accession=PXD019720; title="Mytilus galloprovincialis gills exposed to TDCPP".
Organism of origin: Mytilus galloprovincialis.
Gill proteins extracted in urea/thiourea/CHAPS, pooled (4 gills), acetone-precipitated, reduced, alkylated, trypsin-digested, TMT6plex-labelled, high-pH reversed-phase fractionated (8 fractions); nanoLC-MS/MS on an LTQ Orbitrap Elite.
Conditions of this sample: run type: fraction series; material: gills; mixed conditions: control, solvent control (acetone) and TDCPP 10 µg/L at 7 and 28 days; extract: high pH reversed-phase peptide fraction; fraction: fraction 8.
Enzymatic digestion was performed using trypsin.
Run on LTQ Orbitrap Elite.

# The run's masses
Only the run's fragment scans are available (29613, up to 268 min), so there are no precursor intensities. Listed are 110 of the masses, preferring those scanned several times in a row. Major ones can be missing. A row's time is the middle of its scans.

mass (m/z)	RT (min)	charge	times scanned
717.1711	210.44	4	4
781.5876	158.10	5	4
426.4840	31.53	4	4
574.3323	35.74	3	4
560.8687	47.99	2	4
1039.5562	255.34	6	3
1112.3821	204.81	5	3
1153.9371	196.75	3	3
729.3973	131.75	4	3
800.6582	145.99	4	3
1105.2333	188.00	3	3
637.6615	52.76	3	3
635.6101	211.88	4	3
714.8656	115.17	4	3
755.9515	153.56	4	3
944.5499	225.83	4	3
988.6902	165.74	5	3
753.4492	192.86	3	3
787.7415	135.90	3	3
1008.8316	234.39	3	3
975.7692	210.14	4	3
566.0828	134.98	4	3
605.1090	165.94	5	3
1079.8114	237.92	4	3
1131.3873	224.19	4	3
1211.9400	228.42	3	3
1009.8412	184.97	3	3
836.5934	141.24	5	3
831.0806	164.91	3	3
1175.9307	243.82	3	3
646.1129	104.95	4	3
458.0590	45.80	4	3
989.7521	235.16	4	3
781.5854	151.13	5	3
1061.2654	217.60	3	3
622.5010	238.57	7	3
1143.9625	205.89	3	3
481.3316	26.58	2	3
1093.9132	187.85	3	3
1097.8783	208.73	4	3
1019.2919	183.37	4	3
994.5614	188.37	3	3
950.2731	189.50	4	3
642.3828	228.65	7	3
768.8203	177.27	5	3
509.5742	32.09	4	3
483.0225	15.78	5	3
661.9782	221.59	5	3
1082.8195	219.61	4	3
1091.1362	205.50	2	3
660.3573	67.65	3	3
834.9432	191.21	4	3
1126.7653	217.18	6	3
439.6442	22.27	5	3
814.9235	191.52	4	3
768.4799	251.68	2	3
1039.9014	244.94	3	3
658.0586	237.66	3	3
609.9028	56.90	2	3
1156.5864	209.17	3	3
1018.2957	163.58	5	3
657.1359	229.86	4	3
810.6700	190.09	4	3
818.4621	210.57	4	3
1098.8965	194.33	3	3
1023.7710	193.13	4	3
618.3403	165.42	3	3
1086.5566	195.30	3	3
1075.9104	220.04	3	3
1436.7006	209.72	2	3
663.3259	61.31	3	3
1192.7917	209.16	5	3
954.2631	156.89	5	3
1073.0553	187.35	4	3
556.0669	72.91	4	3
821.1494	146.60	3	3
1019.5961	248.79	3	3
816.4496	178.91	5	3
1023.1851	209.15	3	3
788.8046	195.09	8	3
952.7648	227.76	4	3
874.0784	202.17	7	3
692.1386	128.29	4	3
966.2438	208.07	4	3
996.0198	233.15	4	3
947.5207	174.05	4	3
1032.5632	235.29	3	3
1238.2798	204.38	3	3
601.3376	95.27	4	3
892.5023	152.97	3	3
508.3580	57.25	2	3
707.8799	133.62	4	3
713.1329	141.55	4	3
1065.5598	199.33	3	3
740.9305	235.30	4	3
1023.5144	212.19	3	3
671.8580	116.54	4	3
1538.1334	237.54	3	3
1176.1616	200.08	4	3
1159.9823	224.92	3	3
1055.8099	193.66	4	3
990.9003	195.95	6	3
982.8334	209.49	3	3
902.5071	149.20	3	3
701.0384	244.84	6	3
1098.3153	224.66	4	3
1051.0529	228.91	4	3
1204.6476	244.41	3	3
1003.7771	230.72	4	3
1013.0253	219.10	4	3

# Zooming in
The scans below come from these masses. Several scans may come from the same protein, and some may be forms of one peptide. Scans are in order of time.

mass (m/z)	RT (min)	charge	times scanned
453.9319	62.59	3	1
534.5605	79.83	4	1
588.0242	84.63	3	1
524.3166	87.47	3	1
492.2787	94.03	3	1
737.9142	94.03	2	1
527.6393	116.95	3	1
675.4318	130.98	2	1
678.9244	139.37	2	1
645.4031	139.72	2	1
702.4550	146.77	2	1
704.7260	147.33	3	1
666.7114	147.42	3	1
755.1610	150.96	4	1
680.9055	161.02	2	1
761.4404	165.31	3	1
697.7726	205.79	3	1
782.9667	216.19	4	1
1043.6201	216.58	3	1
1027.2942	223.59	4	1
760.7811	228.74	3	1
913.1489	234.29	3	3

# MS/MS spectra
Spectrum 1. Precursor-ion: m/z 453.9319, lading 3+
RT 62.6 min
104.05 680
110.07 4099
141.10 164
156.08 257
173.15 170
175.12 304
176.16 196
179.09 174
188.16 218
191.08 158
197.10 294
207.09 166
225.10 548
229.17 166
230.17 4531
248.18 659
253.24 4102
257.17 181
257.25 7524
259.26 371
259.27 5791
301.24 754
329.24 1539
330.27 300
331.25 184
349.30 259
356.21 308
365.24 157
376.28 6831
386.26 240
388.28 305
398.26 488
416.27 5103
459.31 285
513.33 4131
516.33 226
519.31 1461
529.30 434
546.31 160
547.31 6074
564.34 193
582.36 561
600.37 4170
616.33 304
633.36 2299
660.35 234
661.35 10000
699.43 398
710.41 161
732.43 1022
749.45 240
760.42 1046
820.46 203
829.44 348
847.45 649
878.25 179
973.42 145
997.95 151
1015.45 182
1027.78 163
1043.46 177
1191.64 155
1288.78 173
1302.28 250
Explained peaks: 376.28: y1; 513.33: y2; 257.17: y2(2+); 600.37: y3; 699.43: y4; 329.24: b1; 416.27: b2; 547.31: b3; 661.35: b4; 760.42: b5; 847.45: b6; 582.36: y3-H2O; 398.26: b2-H2O; 529.30: b3-H2O; 829.44: b6-H2O; 301.24: a1; 388.28: a2; 519.31: a3; 633.36: a4; 732.43: a5; 197.10: internal-SH-CO; 207.09: internal-SH-H2O; 225.10: internal-SH; 104.05: Imm-M; 110.07: Imm-H; 230.17: tag ion
Interpretation: (tmt)-VSMNVSHK(tmt) [0.99]
Protein: Beta/gamma crystallin 'Greek key' domain-containing protein (MGAL_10B016810, A0A8B6BM26)

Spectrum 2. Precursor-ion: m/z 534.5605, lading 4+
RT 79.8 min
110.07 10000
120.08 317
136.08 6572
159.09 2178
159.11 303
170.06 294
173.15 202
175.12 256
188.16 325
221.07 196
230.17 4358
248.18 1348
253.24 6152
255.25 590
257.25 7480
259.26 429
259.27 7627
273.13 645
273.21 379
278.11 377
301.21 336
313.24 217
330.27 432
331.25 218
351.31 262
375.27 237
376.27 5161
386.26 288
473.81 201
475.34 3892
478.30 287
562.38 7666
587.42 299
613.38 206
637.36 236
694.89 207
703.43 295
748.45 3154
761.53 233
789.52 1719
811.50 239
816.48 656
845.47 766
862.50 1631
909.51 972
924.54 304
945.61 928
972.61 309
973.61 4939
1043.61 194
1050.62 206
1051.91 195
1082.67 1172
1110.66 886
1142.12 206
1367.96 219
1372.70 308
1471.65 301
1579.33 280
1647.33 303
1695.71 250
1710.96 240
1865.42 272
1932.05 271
Explained peaks: 376.27: y1; 475.34: y2; 562.38: y3; 748.45: y4; 862.50: y5; 587.42: b1; 789.52: b3; 973.61: b5; 1110.66: b6; 637.36: b7(2+); 845.47: y5-NH3; 386.26: b3-H2O(2+); 478.30: b5-H2O(2+); 761.53: a3; 945.61: a5; 1082.67: a6; 278.11: internal-YN; 110.07: Imm-H; 136.08: Imm-Y; 159.09: Imm-W; 230.17: tag ion
Interpretation: (tmt)-K(tmt)TTPSHYNWSVK(tmt) [0.99]
Protein: Large subunit ribosomal protein L37e (MGAL_10B070291, A0A8B6BGD5)

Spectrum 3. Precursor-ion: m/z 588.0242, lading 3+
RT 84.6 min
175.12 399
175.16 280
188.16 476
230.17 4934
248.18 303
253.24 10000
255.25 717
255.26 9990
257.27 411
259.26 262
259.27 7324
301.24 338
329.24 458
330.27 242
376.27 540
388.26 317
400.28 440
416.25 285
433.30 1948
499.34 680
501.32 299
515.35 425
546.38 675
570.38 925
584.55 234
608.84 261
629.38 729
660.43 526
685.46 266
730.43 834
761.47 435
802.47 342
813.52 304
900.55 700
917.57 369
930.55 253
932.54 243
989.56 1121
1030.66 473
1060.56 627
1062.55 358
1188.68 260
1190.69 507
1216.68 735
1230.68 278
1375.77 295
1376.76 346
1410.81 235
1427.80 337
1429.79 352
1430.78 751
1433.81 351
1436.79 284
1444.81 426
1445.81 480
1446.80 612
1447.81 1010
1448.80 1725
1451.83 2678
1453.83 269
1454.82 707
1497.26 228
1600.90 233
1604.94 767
Explained peaks: 376.27: y1; 433.30: y2; 546.38: y3; 660.43: y4; 761.47: y5; 932.54: y7; 989.56: y8; 416.25: b1; 1216.68: b7; 608.84: b7(2+); 388.26: a1; 1188.68: a7; 230.17: tag ion
Interpretation: (tmt)-WK(tmt)GGNTNIGK(tmt) [0.90]
Protein: Shell nacre collagen-like protein 1 (A0A0K0PUP6)

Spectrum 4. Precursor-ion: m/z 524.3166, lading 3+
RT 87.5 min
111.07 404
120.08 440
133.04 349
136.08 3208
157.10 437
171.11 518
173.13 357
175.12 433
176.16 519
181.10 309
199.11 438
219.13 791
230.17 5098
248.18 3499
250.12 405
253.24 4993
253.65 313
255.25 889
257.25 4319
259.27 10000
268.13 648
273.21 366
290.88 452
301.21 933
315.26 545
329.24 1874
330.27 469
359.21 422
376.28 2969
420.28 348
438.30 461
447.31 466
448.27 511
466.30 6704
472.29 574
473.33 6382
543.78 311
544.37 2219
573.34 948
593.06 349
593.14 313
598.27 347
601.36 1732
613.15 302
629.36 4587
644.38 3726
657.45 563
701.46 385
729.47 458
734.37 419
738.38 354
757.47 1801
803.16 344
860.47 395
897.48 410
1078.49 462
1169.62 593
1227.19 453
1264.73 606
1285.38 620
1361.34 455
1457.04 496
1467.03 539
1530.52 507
Explained peaks: 376.28: y1; 473.33: y2; 544.37: y3; 657.45: y4; 329.24: b1; 466.30: b2; 629.36: b3; 438.30: a2; 601.36: a3; 136.08: Imm-Y; 230.17: tag ion
Interpretation: (tmt)-VHYPTSIAPK(tmt) [0.95]
Protein: Beta/gamma crystallin 'Greek key' domain-containing protein (MGAL_10B016810, A0A8B6BM26)

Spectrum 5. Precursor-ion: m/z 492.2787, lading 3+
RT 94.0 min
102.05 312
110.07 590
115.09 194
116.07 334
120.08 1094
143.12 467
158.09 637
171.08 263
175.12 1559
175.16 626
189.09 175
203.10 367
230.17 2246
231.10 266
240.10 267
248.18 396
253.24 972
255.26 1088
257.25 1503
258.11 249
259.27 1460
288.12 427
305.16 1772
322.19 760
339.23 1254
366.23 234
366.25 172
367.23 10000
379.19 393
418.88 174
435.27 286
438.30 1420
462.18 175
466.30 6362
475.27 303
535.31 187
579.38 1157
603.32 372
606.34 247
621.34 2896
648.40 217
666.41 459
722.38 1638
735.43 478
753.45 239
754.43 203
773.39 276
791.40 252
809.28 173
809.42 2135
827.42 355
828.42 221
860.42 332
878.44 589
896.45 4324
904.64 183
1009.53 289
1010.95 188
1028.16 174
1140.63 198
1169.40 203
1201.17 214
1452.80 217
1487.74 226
Explained peaks: 175.12: y1; 322.19: y2; 435.27: y3; 621.34: y5; 722.38: y6; 809.42: y7; 896.45: y8; 1009.53: y9; 367.23: b1; 466.30: b2; 579.38: b3; 666.41: b4; 753.45: b5; 158.09: y1-NH3; 305.16: y2-NH3; 475.27: y4-NH3; 603.32: y5-H2O; 791.40: y7-H2O; 878.44: y8-H2O; 648.40: b4-H2O; 735.43: b5-H2O; 339.23: a1; 438.30: a2; 171.08: internal-ST-H2O; 189.09: internal-ST; 203.10: internal-TE-CO; 231.10: internal-TE; 288.12: internal-TEG; 102.05: Imm-E; 110.07: Imm-H; 120.08: Imm-F; 230.17: tag ion
Interpretation: (tmt)-HVLSSTEGIFR [0.99]
Protein: Beta/gamma crystallin 'Greek key' domain-containing protein (MGAL_10B016810, A0A8B6BM26)

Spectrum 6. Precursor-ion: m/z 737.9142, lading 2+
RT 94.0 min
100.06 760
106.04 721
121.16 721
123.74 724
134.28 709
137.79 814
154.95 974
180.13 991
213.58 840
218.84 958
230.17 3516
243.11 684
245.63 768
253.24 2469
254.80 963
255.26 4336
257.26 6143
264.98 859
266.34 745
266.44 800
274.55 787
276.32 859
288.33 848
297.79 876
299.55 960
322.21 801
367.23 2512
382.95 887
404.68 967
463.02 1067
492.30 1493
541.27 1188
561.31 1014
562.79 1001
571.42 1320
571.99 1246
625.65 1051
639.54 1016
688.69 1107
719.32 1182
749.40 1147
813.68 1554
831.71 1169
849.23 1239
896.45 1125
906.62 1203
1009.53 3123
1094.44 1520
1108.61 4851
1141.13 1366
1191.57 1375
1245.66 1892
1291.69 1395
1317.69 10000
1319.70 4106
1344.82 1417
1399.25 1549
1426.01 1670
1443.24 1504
The same neutral mass as scan 5, at another charge and at about the same time. The peaks in common include scan 5's b1, y8 and y9.
Explained peaks: 492.30: y4; 896.45: y8; 1009.53: y9; 1108.61: y10; 367.23: b1; 230.17: tag ion
Interpretation: (tmt)-HVLSSTEGIFR [0.90]
Protein: Beta/gamma crystallin 'Greek key' domain-containing protein (MGAL_10B016810, A0A8B6BM26)

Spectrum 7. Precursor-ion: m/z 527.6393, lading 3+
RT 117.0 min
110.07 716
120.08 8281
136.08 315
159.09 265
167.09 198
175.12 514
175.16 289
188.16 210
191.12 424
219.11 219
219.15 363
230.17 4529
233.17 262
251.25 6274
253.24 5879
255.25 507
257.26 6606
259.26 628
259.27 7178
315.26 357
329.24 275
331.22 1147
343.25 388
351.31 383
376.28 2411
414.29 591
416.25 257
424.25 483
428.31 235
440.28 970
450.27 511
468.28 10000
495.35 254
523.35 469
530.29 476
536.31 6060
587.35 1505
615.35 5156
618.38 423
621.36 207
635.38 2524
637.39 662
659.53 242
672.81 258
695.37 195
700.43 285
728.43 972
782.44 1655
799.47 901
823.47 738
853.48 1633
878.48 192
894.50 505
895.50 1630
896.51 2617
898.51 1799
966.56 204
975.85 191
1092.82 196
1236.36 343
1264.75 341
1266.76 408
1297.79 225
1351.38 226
Explained peaks: 376.28: y1; 536.31: y2; 635.38: y3; 782.44: y4; 853.48: y5; 966.56: y6; 331.22: b1; 468.28: b2; 615.35: b3; 728.43: b4; 799.47: b5; 450.27: b2-H2O; 440.28: a2; 587.35: a3; 700.43: a4; 191.12: internal-AF-CO; 219.11: internal-AF; 110.07: Imm-H; 120.08: Imm-F; 230.17: tag ion
Interpretation: (tmt)-THFIAFVC(cam)K(tmt) [0.99]
Protein: ubiquitinyl hydrolase 1 (MGAL_10B076172, A0A8B6BPP0)

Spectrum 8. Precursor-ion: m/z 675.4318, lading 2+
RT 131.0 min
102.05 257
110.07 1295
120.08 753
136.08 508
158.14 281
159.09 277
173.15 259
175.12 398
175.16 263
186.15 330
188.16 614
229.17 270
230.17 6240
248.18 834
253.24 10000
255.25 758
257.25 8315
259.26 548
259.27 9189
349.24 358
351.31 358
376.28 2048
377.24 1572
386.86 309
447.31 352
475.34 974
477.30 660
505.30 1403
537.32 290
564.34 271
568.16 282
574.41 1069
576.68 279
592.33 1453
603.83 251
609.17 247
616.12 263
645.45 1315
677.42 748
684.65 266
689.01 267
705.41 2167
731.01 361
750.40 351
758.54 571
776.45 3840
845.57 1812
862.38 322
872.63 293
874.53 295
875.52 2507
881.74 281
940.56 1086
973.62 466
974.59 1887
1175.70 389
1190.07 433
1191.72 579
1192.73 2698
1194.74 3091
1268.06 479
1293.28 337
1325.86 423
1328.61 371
Explained peaks: 376.28: y1; 475.34: y2; 574.41: y3; 645.45: y4; 758.54: y5; 845.57: y6; 973.62: y7; 377.24: b1; 505.30: b2; 592.33: b3; 705.41: b4; 776.45: b5; 875.52: b6; 974.59: b7; 349.24: a1; 477.30: a2; 564.34: a3; 677.42: a4; 120.08: Imm-F; 230.17: tag ion
Interpretation: (tmt)-FQSLAVVK(tmt) [0.99]
Protein: Chitin-binding type-4 domain-containing protein (MGAL_10B028315, A0A8B6DL47)

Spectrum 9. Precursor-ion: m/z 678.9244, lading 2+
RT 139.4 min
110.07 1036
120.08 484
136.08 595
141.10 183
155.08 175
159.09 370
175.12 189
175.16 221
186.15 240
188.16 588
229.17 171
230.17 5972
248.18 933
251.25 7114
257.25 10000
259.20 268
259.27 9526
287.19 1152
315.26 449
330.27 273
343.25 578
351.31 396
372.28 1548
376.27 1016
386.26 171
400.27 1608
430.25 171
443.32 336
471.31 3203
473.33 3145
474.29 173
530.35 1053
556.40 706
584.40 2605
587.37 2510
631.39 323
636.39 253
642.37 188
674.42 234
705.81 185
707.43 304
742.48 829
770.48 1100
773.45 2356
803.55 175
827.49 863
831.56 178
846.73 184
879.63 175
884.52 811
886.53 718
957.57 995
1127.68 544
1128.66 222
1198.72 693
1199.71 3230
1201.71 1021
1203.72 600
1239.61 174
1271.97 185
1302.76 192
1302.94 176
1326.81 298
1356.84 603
Explained peaks: 376.27: y1; 473.33: y2; 530.35: y3; 587.37: y4; 773.45: y5; 886.53: y6; 957.57: y7; 287.19: b1; 400.27: b2; 471.31: b3; 584.40: b4; 770.48: b5; 827.49: b6; 884.52: b7; 259.20: a1; 372.28: a2; 443.32: a3; 556.40: a4; 742.48: a5; 1356.84: precursor; 159.09: Imm-W; 230.17: tag ion
Interpretation: (tmt)-GIALWGGPK(tmt) [0.99]
Protein: Eukaryotic translation initiation factor 3 subunit B (MGAL_10B008945, A0A8B6GEQ8)

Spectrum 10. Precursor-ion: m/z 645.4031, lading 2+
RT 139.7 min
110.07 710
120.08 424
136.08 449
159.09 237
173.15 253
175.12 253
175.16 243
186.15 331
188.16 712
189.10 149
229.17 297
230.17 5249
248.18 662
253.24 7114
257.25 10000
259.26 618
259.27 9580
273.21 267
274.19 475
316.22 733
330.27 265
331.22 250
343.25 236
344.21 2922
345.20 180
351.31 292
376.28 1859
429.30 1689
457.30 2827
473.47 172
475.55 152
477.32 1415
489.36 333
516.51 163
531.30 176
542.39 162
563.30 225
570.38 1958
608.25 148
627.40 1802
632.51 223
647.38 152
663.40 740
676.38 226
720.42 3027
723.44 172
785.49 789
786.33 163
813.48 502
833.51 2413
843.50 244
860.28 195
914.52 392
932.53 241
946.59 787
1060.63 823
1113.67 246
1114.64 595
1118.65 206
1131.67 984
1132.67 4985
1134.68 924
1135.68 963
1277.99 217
Explained peaks: 376.28: y1; 477.32: y2; 663.40: y3; 720.42: y4; 833.51: y5; 946.59: y6; 344.21: b1; 457.30: b2; 570.38: b3; 627.40: b4; 813.48: b5; 914.52: b6; 316.22: a1; 429.30: a2; 542.39: a3; 785.49: a5; 159.09: Imm-W; 230.17: tag ion
Interpretation: (tmt)-NLLGWTK(tmt) [0.99]
Protein: Protein kinase C and casein kinase substrate in neurons protein (MGAL_10B024475, A0A8B6CA66)

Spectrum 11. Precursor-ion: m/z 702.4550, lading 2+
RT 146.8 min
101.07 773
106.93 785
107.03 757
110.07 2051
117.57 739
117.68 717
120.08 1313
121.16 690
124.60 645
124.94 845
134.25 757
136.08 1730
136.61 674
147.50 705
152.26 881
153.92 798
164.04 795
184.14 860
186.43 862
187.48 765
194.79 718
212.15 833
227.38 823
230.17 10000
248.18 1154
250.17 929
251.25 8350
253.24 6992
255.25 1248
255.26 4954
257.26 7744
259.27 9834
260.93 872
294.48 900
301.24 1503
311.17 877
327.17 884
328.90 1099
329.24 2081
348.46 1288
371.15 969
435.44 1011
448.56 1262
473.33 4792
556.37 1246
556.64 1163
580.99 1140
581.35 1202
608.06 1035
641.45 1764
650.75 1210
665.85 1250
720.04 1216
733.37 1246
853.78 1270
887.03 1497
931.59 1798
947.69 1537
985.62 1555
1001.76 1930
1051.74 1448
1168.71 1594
Explained peaks: 473.33: y2; 329.24: b1; 556.37: b3; 931.59: b6; 301.24: a1; 136.08: Imm-Y; 230.17: tag ion
Interpretation: (tmt)-VINLYVPK(tmt) [0.85]
Protein: PAB-dependent poly(A)-specific ribonuclease subunit 2 (MGAL_10B064853, A0A8B6DCA1)

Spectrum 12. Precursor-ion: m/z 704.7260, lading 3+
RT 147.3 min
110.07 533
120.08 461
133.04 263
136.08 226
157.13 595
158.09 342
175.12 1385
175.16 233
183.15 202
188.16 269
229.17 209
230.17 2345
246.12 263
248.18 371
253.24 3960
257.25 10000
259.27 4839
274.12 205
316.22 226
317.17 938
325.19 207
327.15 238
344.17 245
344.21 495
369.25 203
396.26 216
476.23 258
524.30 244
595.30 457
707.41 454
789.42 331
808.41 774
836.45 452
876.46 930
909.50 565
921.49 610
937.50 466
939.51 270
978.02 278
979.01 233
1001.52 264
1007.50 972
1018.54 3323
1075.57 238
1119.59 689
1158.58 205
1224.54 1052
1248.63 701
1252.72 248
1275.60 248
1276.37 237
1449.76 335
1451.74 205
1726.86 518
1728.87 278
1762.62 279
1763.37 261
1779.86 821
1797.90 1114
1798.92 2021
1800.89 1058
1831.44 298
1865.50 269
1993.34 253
Explained peaks: 175.12: y1; 595.30: y4; 808.41: y6; 921.49: y7; 1018.54: y8; 1119.59: y9; 1248.63: y10; 344.21: b1; 158.09: y1-NH3; 344.17: y2-NH3; 1001.52: y8-NH3; 316.22: a1; 325.19: internal-PIN; 120.08: Imm-F; 136.08: Imm-Y; 230.17: tag ion
Interpretation: (tmt)-NYK(tmt)ETPINVFSWR [0.99]
Protein: Beta/gamma crystallin 'Greek key' domain-containing protein (MGAL_10B016810, A0A8B6BM26)

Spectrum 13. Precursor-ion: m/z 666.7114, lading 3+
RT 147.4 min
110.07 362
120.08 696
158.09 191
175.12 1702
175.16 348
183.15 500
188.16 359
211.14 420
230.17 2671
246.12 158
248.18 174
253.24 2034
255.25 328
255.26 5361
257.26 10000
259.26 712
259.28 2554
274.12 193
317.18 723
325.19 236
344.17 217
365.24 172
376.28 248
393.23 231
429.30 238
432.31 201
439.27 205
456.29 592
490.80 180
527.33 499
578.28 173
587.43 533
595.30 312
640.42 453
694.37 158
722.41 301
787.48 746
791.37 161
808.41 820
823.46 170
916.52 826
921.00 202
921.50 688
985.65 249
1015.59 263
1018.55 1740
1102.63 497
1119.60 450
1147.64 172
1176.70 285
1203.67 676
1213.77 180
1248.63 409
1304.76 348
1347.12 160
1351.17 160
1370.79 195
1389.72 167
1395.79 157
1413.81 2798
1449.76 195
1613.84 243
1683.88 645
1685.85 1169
Relative to scan 12, the neutral mass is about 114.04 Da lighter. Recurring here: scan 12's y1, y4, y6, y7, y8, y9 and y10.
Explained peaks: 175.12: y1; 595.30: y4; 694.37: y5; 808.41: y6; 921.50: y7; 1018.55: y8; 1119.60: y9; 1248.63: y10; 393.23: b1; 490.80: b4(2+); 1304.76: b7; 158.09: y1-NH3; 344.17: y2-NH3; 578.28: y4-NH3; 365.24: a1; 120.08: Imm-F; 230.17: tag ion
Interpretation: (tmt)-YK(tmt)ETPINVFSWR [0.99]
Protein: Beta/gamma crystallin 'Greek key' domain-containing protein (MGAL_10B016810, A0A8B6BM26)

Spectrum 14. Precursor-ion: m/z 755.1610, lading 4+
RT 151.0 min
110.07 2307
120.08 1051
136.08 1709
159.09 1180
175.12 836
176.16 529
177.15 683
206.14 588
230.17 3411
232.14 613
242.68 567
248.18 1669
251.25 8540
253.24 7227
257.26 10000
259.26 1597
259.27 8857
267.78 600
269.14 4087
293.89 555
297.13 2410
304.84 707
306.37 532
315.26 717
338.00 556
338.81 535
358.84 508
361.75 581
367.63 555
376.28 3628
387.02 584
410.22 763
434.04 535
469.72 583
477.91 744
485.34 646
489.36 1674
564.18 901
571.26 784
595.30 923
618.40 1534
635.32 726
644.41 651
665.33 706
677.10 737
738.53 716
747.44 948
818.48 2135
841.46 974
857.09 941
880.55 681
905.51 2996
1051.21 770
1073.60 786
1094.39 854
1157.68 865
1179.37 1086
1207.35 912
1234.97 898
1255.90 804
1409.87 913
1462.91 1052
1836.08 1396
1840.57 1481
Explained peaks: 376.28: y1; 489.36: y2; 618.40: y3; 747.44: y4; 818.48: y5; 905.51: y6; 665.33: b3; 120.08: Imm-F; 159.09: Imm-W; 230.17: tag ion
Interpretation: (tmt)-FC(cam)QLQWRPRPQC(cam)LLSAEELK(tmt) [0.90]
Protein: a variant or close relative of Eukaryotic translation initiation factor 3 subunit B (MGAL_10B008945, A0A8B6GEQ8)

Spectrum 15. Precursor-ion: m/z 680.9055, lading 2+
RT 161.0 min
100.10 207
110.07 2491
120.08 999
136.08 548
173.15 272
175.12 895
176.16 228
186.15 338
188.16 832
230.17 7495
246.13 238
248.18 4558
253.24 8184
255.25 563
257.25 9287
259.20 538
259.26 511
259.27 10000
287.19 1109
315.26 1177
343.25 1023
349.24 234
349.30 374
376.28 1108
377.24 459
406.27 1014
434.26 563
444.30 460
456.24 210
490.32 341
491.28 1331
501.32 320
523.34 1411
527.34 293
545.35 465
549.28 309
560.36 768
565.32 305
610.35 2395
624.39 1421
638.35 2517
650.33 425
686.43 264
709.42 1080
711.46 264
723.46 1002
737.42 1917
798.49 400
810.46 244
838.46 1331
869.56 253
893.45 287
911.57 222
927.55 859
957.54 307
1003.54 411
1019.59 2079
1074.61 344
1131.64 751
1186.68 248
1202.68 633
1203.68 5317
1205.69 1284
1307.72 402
Explained peaks: 376.28: y1; 523.34: y2; 624.39: y3; 723.46: y4; 927.55: y6; 1074.61: y7; 287.19: b1; 434.26: b2; 491.28: b3; 638.35: b4; 737.42: b5; 838.46: b6; 259.20: a1; 406.27: a2; 610.35: a4; 709.42: a5; 120.08: Imm-F; 230.17: tag ion
Interpretation: (tmt)-GFGFVTFK(tmt) [0.99]
Protein: RNA-binding protein Musashi (MGAL_10B043474, A0A8B6D2S3)
Likely also present: (tmt)-LPTVASIIYR/2 at m/z 681.42, with 175.12: y1; 711.46: b5; 798.49: b6; 911.57: b7; 1019.59: y9

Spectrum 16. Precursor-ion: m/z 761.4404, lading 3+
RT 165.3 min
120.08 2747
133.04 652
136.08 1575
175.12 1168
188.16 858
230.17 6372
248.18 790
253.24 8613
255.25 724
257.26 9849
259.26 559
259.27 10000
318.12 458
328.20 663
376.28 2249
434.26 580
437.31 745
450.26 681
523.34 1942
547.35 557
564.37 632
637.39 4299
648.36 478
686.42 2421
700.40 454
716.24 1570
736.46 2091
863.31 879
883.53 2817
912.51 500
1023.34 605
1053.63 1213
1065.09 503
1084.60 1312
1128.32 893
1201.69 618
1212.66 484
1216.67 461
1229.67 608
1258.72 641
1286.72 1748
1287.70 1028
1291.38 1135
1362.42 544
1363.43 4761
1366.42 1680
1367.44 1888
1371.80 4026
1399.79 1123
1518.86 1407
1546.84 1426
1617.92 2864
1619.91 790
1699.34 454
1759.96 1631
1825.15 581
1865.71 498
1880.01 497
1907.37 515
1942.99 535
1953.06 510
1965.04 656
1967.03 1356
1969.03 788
Explained peaks: 376.28: y1; 523.34: y2; 637.39: y3; 736.46: y4; 883.53: y5; 1053.63: y7; 434.26: b2; 547.35: b3; 1229.67: b9; 1286.72: b10; 1399.79: b11; 700.40: b11(2+); 1546.84: b12; 1759.96: b14; 686.42: b4-NH3; 912.51: b6-NH3; 1084.60: b8-NH3; 1212.66: b9-NH3; 1201.69: a9; 1258.72: a10; 1371.80: a11; 1518.86: a12; 120.08: Imm-F; 230.17: tag ion
Interpretation: (tmt)-GFLRPETAQGIFVNFK(tmt) [0.99]
Protein: Glycine--tRNA ligase (MGAL_10B063688, A0A8B6D126)

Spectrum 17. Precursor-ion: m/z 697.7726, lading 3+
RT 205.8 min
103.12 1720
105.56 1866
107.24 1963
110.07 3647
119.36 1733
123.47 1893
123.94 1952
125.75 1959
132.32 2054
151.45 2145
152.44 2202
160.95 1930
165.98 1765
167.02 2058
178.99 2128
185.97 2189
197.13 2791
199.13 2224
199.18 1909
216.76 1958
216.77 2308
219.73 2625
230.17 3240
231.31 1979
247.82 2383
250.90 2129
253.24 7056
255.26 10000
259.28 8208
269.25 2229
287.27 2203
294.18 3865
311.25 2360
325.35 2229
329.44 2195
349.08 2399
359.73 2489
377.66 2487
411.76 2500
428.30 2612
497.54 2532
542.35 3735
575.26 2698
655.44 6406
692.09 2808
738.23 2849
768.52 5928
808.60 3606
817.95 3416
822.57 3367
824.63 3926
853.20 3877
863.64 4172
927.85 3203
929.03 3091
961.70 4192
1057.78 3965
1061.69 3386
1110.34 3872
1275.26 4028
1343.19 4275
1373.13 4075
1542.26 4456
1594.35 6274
Explained peaks: 542.35: b3; 655.44: b4; 768.52: b5; 1061.69: b8; 692.09: precursor-NH3(3+); 230.17: tag ion
Interpretation: (tmt)-AIQIIPPVMPVIVDK(tmt) [0.90]
Protein: Beta/gamma crystallin 'Greek key' domain-containing protein (MGAL_10B016810, A0A8B6BM26)

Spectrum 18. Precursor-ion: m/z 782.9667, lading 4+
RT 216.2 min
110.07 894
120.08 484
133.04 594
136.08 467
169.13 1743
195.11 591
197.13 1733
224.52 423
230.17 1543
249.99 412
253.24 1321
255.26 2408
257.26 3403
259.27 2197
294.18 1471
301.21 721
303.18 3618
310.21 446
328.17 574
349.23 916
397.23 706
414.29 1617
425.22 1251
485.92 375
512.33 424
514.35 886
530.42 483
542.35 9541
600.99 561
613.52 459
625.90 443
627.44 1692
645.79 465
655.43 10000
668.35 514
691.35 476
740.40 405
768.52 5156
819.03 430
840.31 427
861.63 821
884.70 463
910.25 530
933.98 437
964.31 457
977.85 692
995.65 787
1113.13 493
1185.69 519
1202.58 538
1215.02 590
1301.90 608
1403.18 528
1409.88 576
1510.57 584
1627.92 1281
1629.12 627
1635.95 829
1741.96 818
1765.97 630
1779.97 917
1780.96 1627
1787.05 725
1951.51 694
Against scan 17, this peptide measures about 1037.54 Da heavier. The peaks in common include that scan's b3, b4 and b5.
Explained peaks: 303.18: y2; 668.35: y5; 1627.92: y11; 301.21: b1; 414.29: b2; 542.35: b3; 655.43: b4; 768.52: b5; 514.35: a3; 627.44: a4; 169.13: internal-PV-CO; 195.11: internal-PP; 197.13: internal-PV; 294.18: internal-PPV; 310.21: internal-PVI; 328.17: internal-PVM; 425.22: internal-PPVM; 110.07: Imm-H; 120.08: Imm-F; 230.17: tag ion
Interpretation: (tmt)-AIQIIPPVMPVIVDK(tmt)IQFHLDQR [0.90]
Protein: Beta/gamma crystallin 'Greek key' domain-containing protein (MGAL_10B016810, A0A8B6BM26)

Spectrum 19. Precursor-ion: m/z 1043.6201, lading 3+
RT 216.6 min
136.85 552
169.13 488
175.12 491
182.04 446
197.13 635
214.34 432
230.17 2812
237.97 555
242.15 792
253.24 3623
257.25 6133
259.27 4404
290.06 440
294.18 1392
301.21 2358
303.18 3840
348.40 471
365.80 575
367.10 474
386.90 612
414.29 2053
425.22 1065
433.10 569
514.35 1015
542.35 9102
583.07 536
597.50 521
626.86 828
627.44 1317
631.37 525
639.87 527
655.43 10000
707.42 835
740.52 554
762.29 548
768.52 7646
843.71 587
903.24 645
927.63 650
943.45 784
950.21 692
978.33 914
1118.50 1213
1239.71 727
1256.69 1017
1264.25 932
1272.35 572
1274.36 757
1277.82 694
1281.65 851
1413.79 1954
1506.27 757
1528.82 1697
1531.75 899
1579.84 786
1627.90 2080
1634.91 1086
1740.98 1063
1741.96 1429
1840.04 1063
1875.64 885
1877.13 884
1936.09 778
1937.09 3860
The same neutral mass as scan 18, at another charge and at about the same time. The peaks in common include that scan's b1, b2, b3, b4, b5, y2 and y11.
Explained peaks: 175.12: y1; 303.18: y2; 943.45: y7; 1413.79: y9; 707.42: y9(2+); 1528.82: y10; 1627.90: y11; 1740.98: y12; 1840.04: y13; 1937.09: y14; 301.21: b1; 414.29: b2; 542.35: b3; 655.43: b4; 768.52: b5; 514.35: a3; 627.44: a4; 740.52: a5; 169.13: internal-PV-CO; 197.13: internal-PV; 242.15: internal-IQ; 294.18: internal-PPV; 425.22: internal-PPVM; 230.17: tag ion
Interpretation: (tmt)-AIQIIPPVMPVIVDK(tmt)IQFHLDQR [0.99]
Protein: Beta/gamma crystallin 'Greek key' domain-containing protein (MGAL_10B016810, A0A8B6BM26)

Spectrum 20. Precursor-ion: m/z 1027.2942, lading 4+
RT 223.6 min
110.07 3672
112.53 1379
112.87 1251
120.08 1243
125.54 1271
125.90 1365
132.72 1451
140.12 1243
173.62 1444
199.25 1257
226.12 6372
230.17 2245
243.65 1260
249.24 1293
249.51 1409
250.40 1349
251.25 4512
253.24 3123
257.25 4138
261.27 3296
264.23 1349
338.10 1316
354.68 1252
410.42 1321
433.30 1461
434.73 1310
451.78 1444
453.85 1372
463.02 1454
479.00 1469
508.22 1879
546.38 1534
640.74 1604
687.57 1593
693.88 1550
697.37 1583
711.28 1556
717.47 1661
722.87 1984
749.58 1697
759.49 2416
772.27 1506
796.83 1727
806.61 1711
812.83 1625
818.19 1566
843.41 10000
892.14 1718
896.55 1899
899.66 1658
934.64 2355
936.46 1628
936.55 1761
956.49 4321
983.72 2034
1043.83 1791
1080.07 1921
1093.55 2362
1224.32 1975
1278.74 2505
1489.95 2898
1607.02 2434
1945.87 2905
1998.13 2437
Explained peaks: 433.30: y2; 546.38: y3; 759.49: y5; 896.55: y6; 843.41: b5; 956.49: b6; 1093.55: b7; 110.07: Imm-H; 120.08: Imm-F; 230.17: tag ion
Interpretation: (tmt)-STFYDIHQC(cam)LDLSVVPQFPQIYTDLHNVIGK(tmt) [0.60]
Protein: Protein kinase C and casein kinase substrate in neurons protein (MGAL_10B024475, A0A8B6CA66), if the peptide is right

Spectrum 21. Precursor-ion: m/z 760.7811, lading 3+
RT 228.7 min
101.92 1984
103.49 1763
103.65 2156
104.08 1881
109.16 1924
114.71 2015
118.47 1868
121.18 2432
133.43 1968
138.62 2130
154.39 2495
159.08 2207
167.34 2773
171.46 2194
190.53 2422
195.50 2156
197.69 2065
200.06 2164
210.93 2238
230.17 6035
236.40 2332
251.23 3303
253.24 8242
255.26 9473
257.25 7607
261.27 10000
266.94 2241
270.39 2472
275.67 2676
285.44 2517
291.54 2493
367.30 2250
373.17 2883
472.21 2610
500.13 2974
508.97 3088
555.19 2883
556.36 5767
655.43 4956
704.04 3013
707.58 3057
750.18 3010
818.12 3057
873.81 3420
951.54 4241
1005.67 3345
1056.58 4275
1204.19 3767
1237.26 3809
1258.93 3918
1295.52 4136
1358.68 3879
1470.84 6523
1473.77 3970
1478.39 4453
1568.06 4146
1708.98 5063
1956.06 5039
Explained peaks: 1056.58: y9; 556.36: b3; 655.43: b4; 230.17: tag ion
Interpretation: (tmt)-NVLVLGATNIPWVLDSAIR [0.60]
Protein: vesicle-fusing ATPase (MGAL_10B041428, A0A8B6GF72), if the peptide is right

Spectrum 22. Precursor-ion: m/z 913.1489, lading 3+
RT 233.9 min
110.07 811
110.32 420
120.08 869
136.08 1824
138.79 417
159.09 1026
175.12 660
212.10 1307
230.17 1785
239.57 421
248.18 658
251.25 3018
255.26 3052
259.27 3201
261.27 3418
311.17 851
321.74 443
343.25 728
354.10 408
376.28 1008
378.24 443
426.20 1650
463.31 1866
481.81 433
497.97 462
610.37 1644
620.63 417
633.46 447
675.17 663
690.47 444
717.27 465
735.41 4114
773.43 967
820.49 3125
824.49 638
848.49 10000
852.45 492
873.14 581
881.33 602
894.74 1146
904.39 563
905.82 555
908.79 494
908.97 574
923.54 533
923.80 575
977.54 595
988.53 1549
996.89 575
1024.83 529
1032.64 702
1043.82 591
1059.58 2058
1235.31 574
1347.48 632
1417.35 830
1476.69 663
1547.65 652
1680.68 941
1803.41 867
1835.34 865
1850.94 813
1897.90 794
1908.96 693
Explained peaks: 376.28: y1; 463.31: y2; 610.37: y3; 773.43: y4; 988.53: y6; 343.25: b1; 735.41: b5; 848.49: b6; 1059.58: b8; 1850.94: b15; 820.49: a6; 311.17: internal-PNV; 426.20: internal-PNVD; 120.08: Imm-F; 136.08: Imm-Y; 230.17: tag ion
Interpretation: (tmt)-IFMGGLPNVDAEYLTNYFSK(tmt) [0.99]
Protein: RNA-binding protein Musashi (MGAL_10B043474, A0A8B6D2S3)

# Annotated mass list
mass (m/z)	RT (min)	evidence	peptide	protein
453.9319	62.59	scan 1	(tmt)-VSMNVSHK(tmt)	Beta/gamma crystallin 'Greek key' domain-containing protein (A0A8B6BM26)
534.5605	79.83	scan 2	(tmt)-K(tmt)TTPSHYNWSVK(tmt)	Large subunit ribosomal protein L37e (A0A8B6BGD5)
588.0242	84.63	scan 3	(tmt)-WK(tmt)GGNTNIGK(tmt)	Shell nacre collagen-like protein 1 (A0A0K0PUP6)
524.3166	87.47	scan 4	(tmt)-VHYPTSIAPK(tmt)	Beta/gamma crystallin 'Greek key' domain-containing protein (A0A8B6BM26)
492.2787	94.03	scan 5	(tmt)-HVLSSTEGIFR	Beta/gamma crystallin 'Greek key' domain-containing protein (A0A8B6BM26)
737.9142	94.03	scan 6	(tmt)-HVLSSTEGIFR	Beta/gamma crystallin 'Greek key' domain-containing protein (A0A8B6BM26)
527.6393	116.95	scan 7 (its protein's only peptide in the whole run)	(tmt)-THFIAFVC(cam)K(tmt)	ubiquitinyl hydrolase 1 (A0A8B6BPP0) (rests on one peptide)
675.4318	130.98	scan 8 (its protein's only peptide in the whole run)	(tmt)-FQSLAVVK(tmt)	Chitin-binding type-4 domain-containing protein (A0A8B6DL47) (rests on one peptide)
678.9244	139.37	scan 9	(tmt)-GIALWGGPK(tmt)	Eukaryotic translation initiation factor 3 subunit B (A0A8B6GEQ8)
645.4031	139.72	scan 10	(tmt)-NLLGWTK(tmt)	Protein kinase C and casein kinase substrate in neurons protein (A0A8B6CA66)
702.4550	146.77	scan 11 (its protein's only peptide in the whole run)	(tmt)-VINLYVPK(tmt)	PAB-dependent poly(A)-specific ribonuclease subunit 2 (A0A8B6DCA1) (rests on one peptide)
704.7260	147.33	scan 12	(tmt)-NYK(tmt)ETPINVFSWR	Beta/gamma crystallin 'Greek key' domain-containing protein (A0A8B6BM26)
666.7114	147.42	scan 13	(tmt)-YK(tmt)ETPINVFSWR	Beta/gamma crystallin 'Greek key' domain-containing protein (A0A8B6BM26)
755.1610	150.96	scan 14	(tmt)-FC(cam)QLQWRPRPQC(cam)LLSAEELK(tmt)	a variant or close relative of Eukaryotic translation initiation factor 3 subunit B (A0A8B6GEQ8)
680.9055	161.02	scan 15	(tmt)-GFGFVTFK(tmt)	RNA-binding protein Musashi (A0A8B6D2S3)
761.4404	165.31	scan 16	(tmt)-GFLRPETAQGIFVNFK(tmt)	Glycine--tRNA ligase (A0A8B6D126)
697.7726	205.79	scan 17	(tmt)-AIQIIPPVMPVIVDK(tmt)	Beta/gamma crystallin 'Greek key' domain-containing protein (A0A8B6BM26)
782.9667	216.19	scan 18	(tmt)-AIQIIPPVMPVIVDK(tmt)IQFHLDQR	Beta/gamma crystallin 'Greek key' domain-containing protein (A0A8B6BM26)
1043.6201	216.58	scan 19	(tmt)-AIQIIPPVMPVIVDK(tmt)IQFHLDQR	Beta/gamma crystallin 'Greek key' domain-containing protein (A0A8B6BM26)
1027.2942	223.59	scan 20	(tmt)-STFYDIHQC(cam)LDLSVVPQFPQIYTDLHNVIGK(tmt) (uncertain)	Protein kinase C and casein kinase substrate in neurons protein (A0A8B6CA66), if the peptide is right
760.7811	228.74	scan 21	(tmt)-NVLVLGATNIPWVLDSAIR (uncertain)	vesicle-fusing ATPase (A0A8B6GF72), if the peptide is right
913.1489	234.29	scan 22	(tmt)-IFMGGLPNVDAEYLTNYFSK(tmt)	RNA-binding protein Musashi (A0A8B6D2S3)

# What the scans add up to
- Scans 1, 4, 5, 6, 12, 13, 17, 18 and 19: 7 peptides of Beta/gamma crystallin 'Greek key' domain-containing protein (MGAL_10B016810, A0A8B6BM26). These scans cover residues 171-181, 190-225, 260-267 and 311-320 of its 372 residues.
- Scans 9 and 14: 2 peptides of Eukaryotic translation initiation factor 3 subunit B (MGAL_10B008945, A0A8B6GEQ8) or of its close relatives.
- Scans 15 and 22: 2 peptides of RNA-binding protein Musashi (MGAL_10B043474, A0A8B6D2S3). These scans cover residues 60-67 and 117-136 of its 538 residues.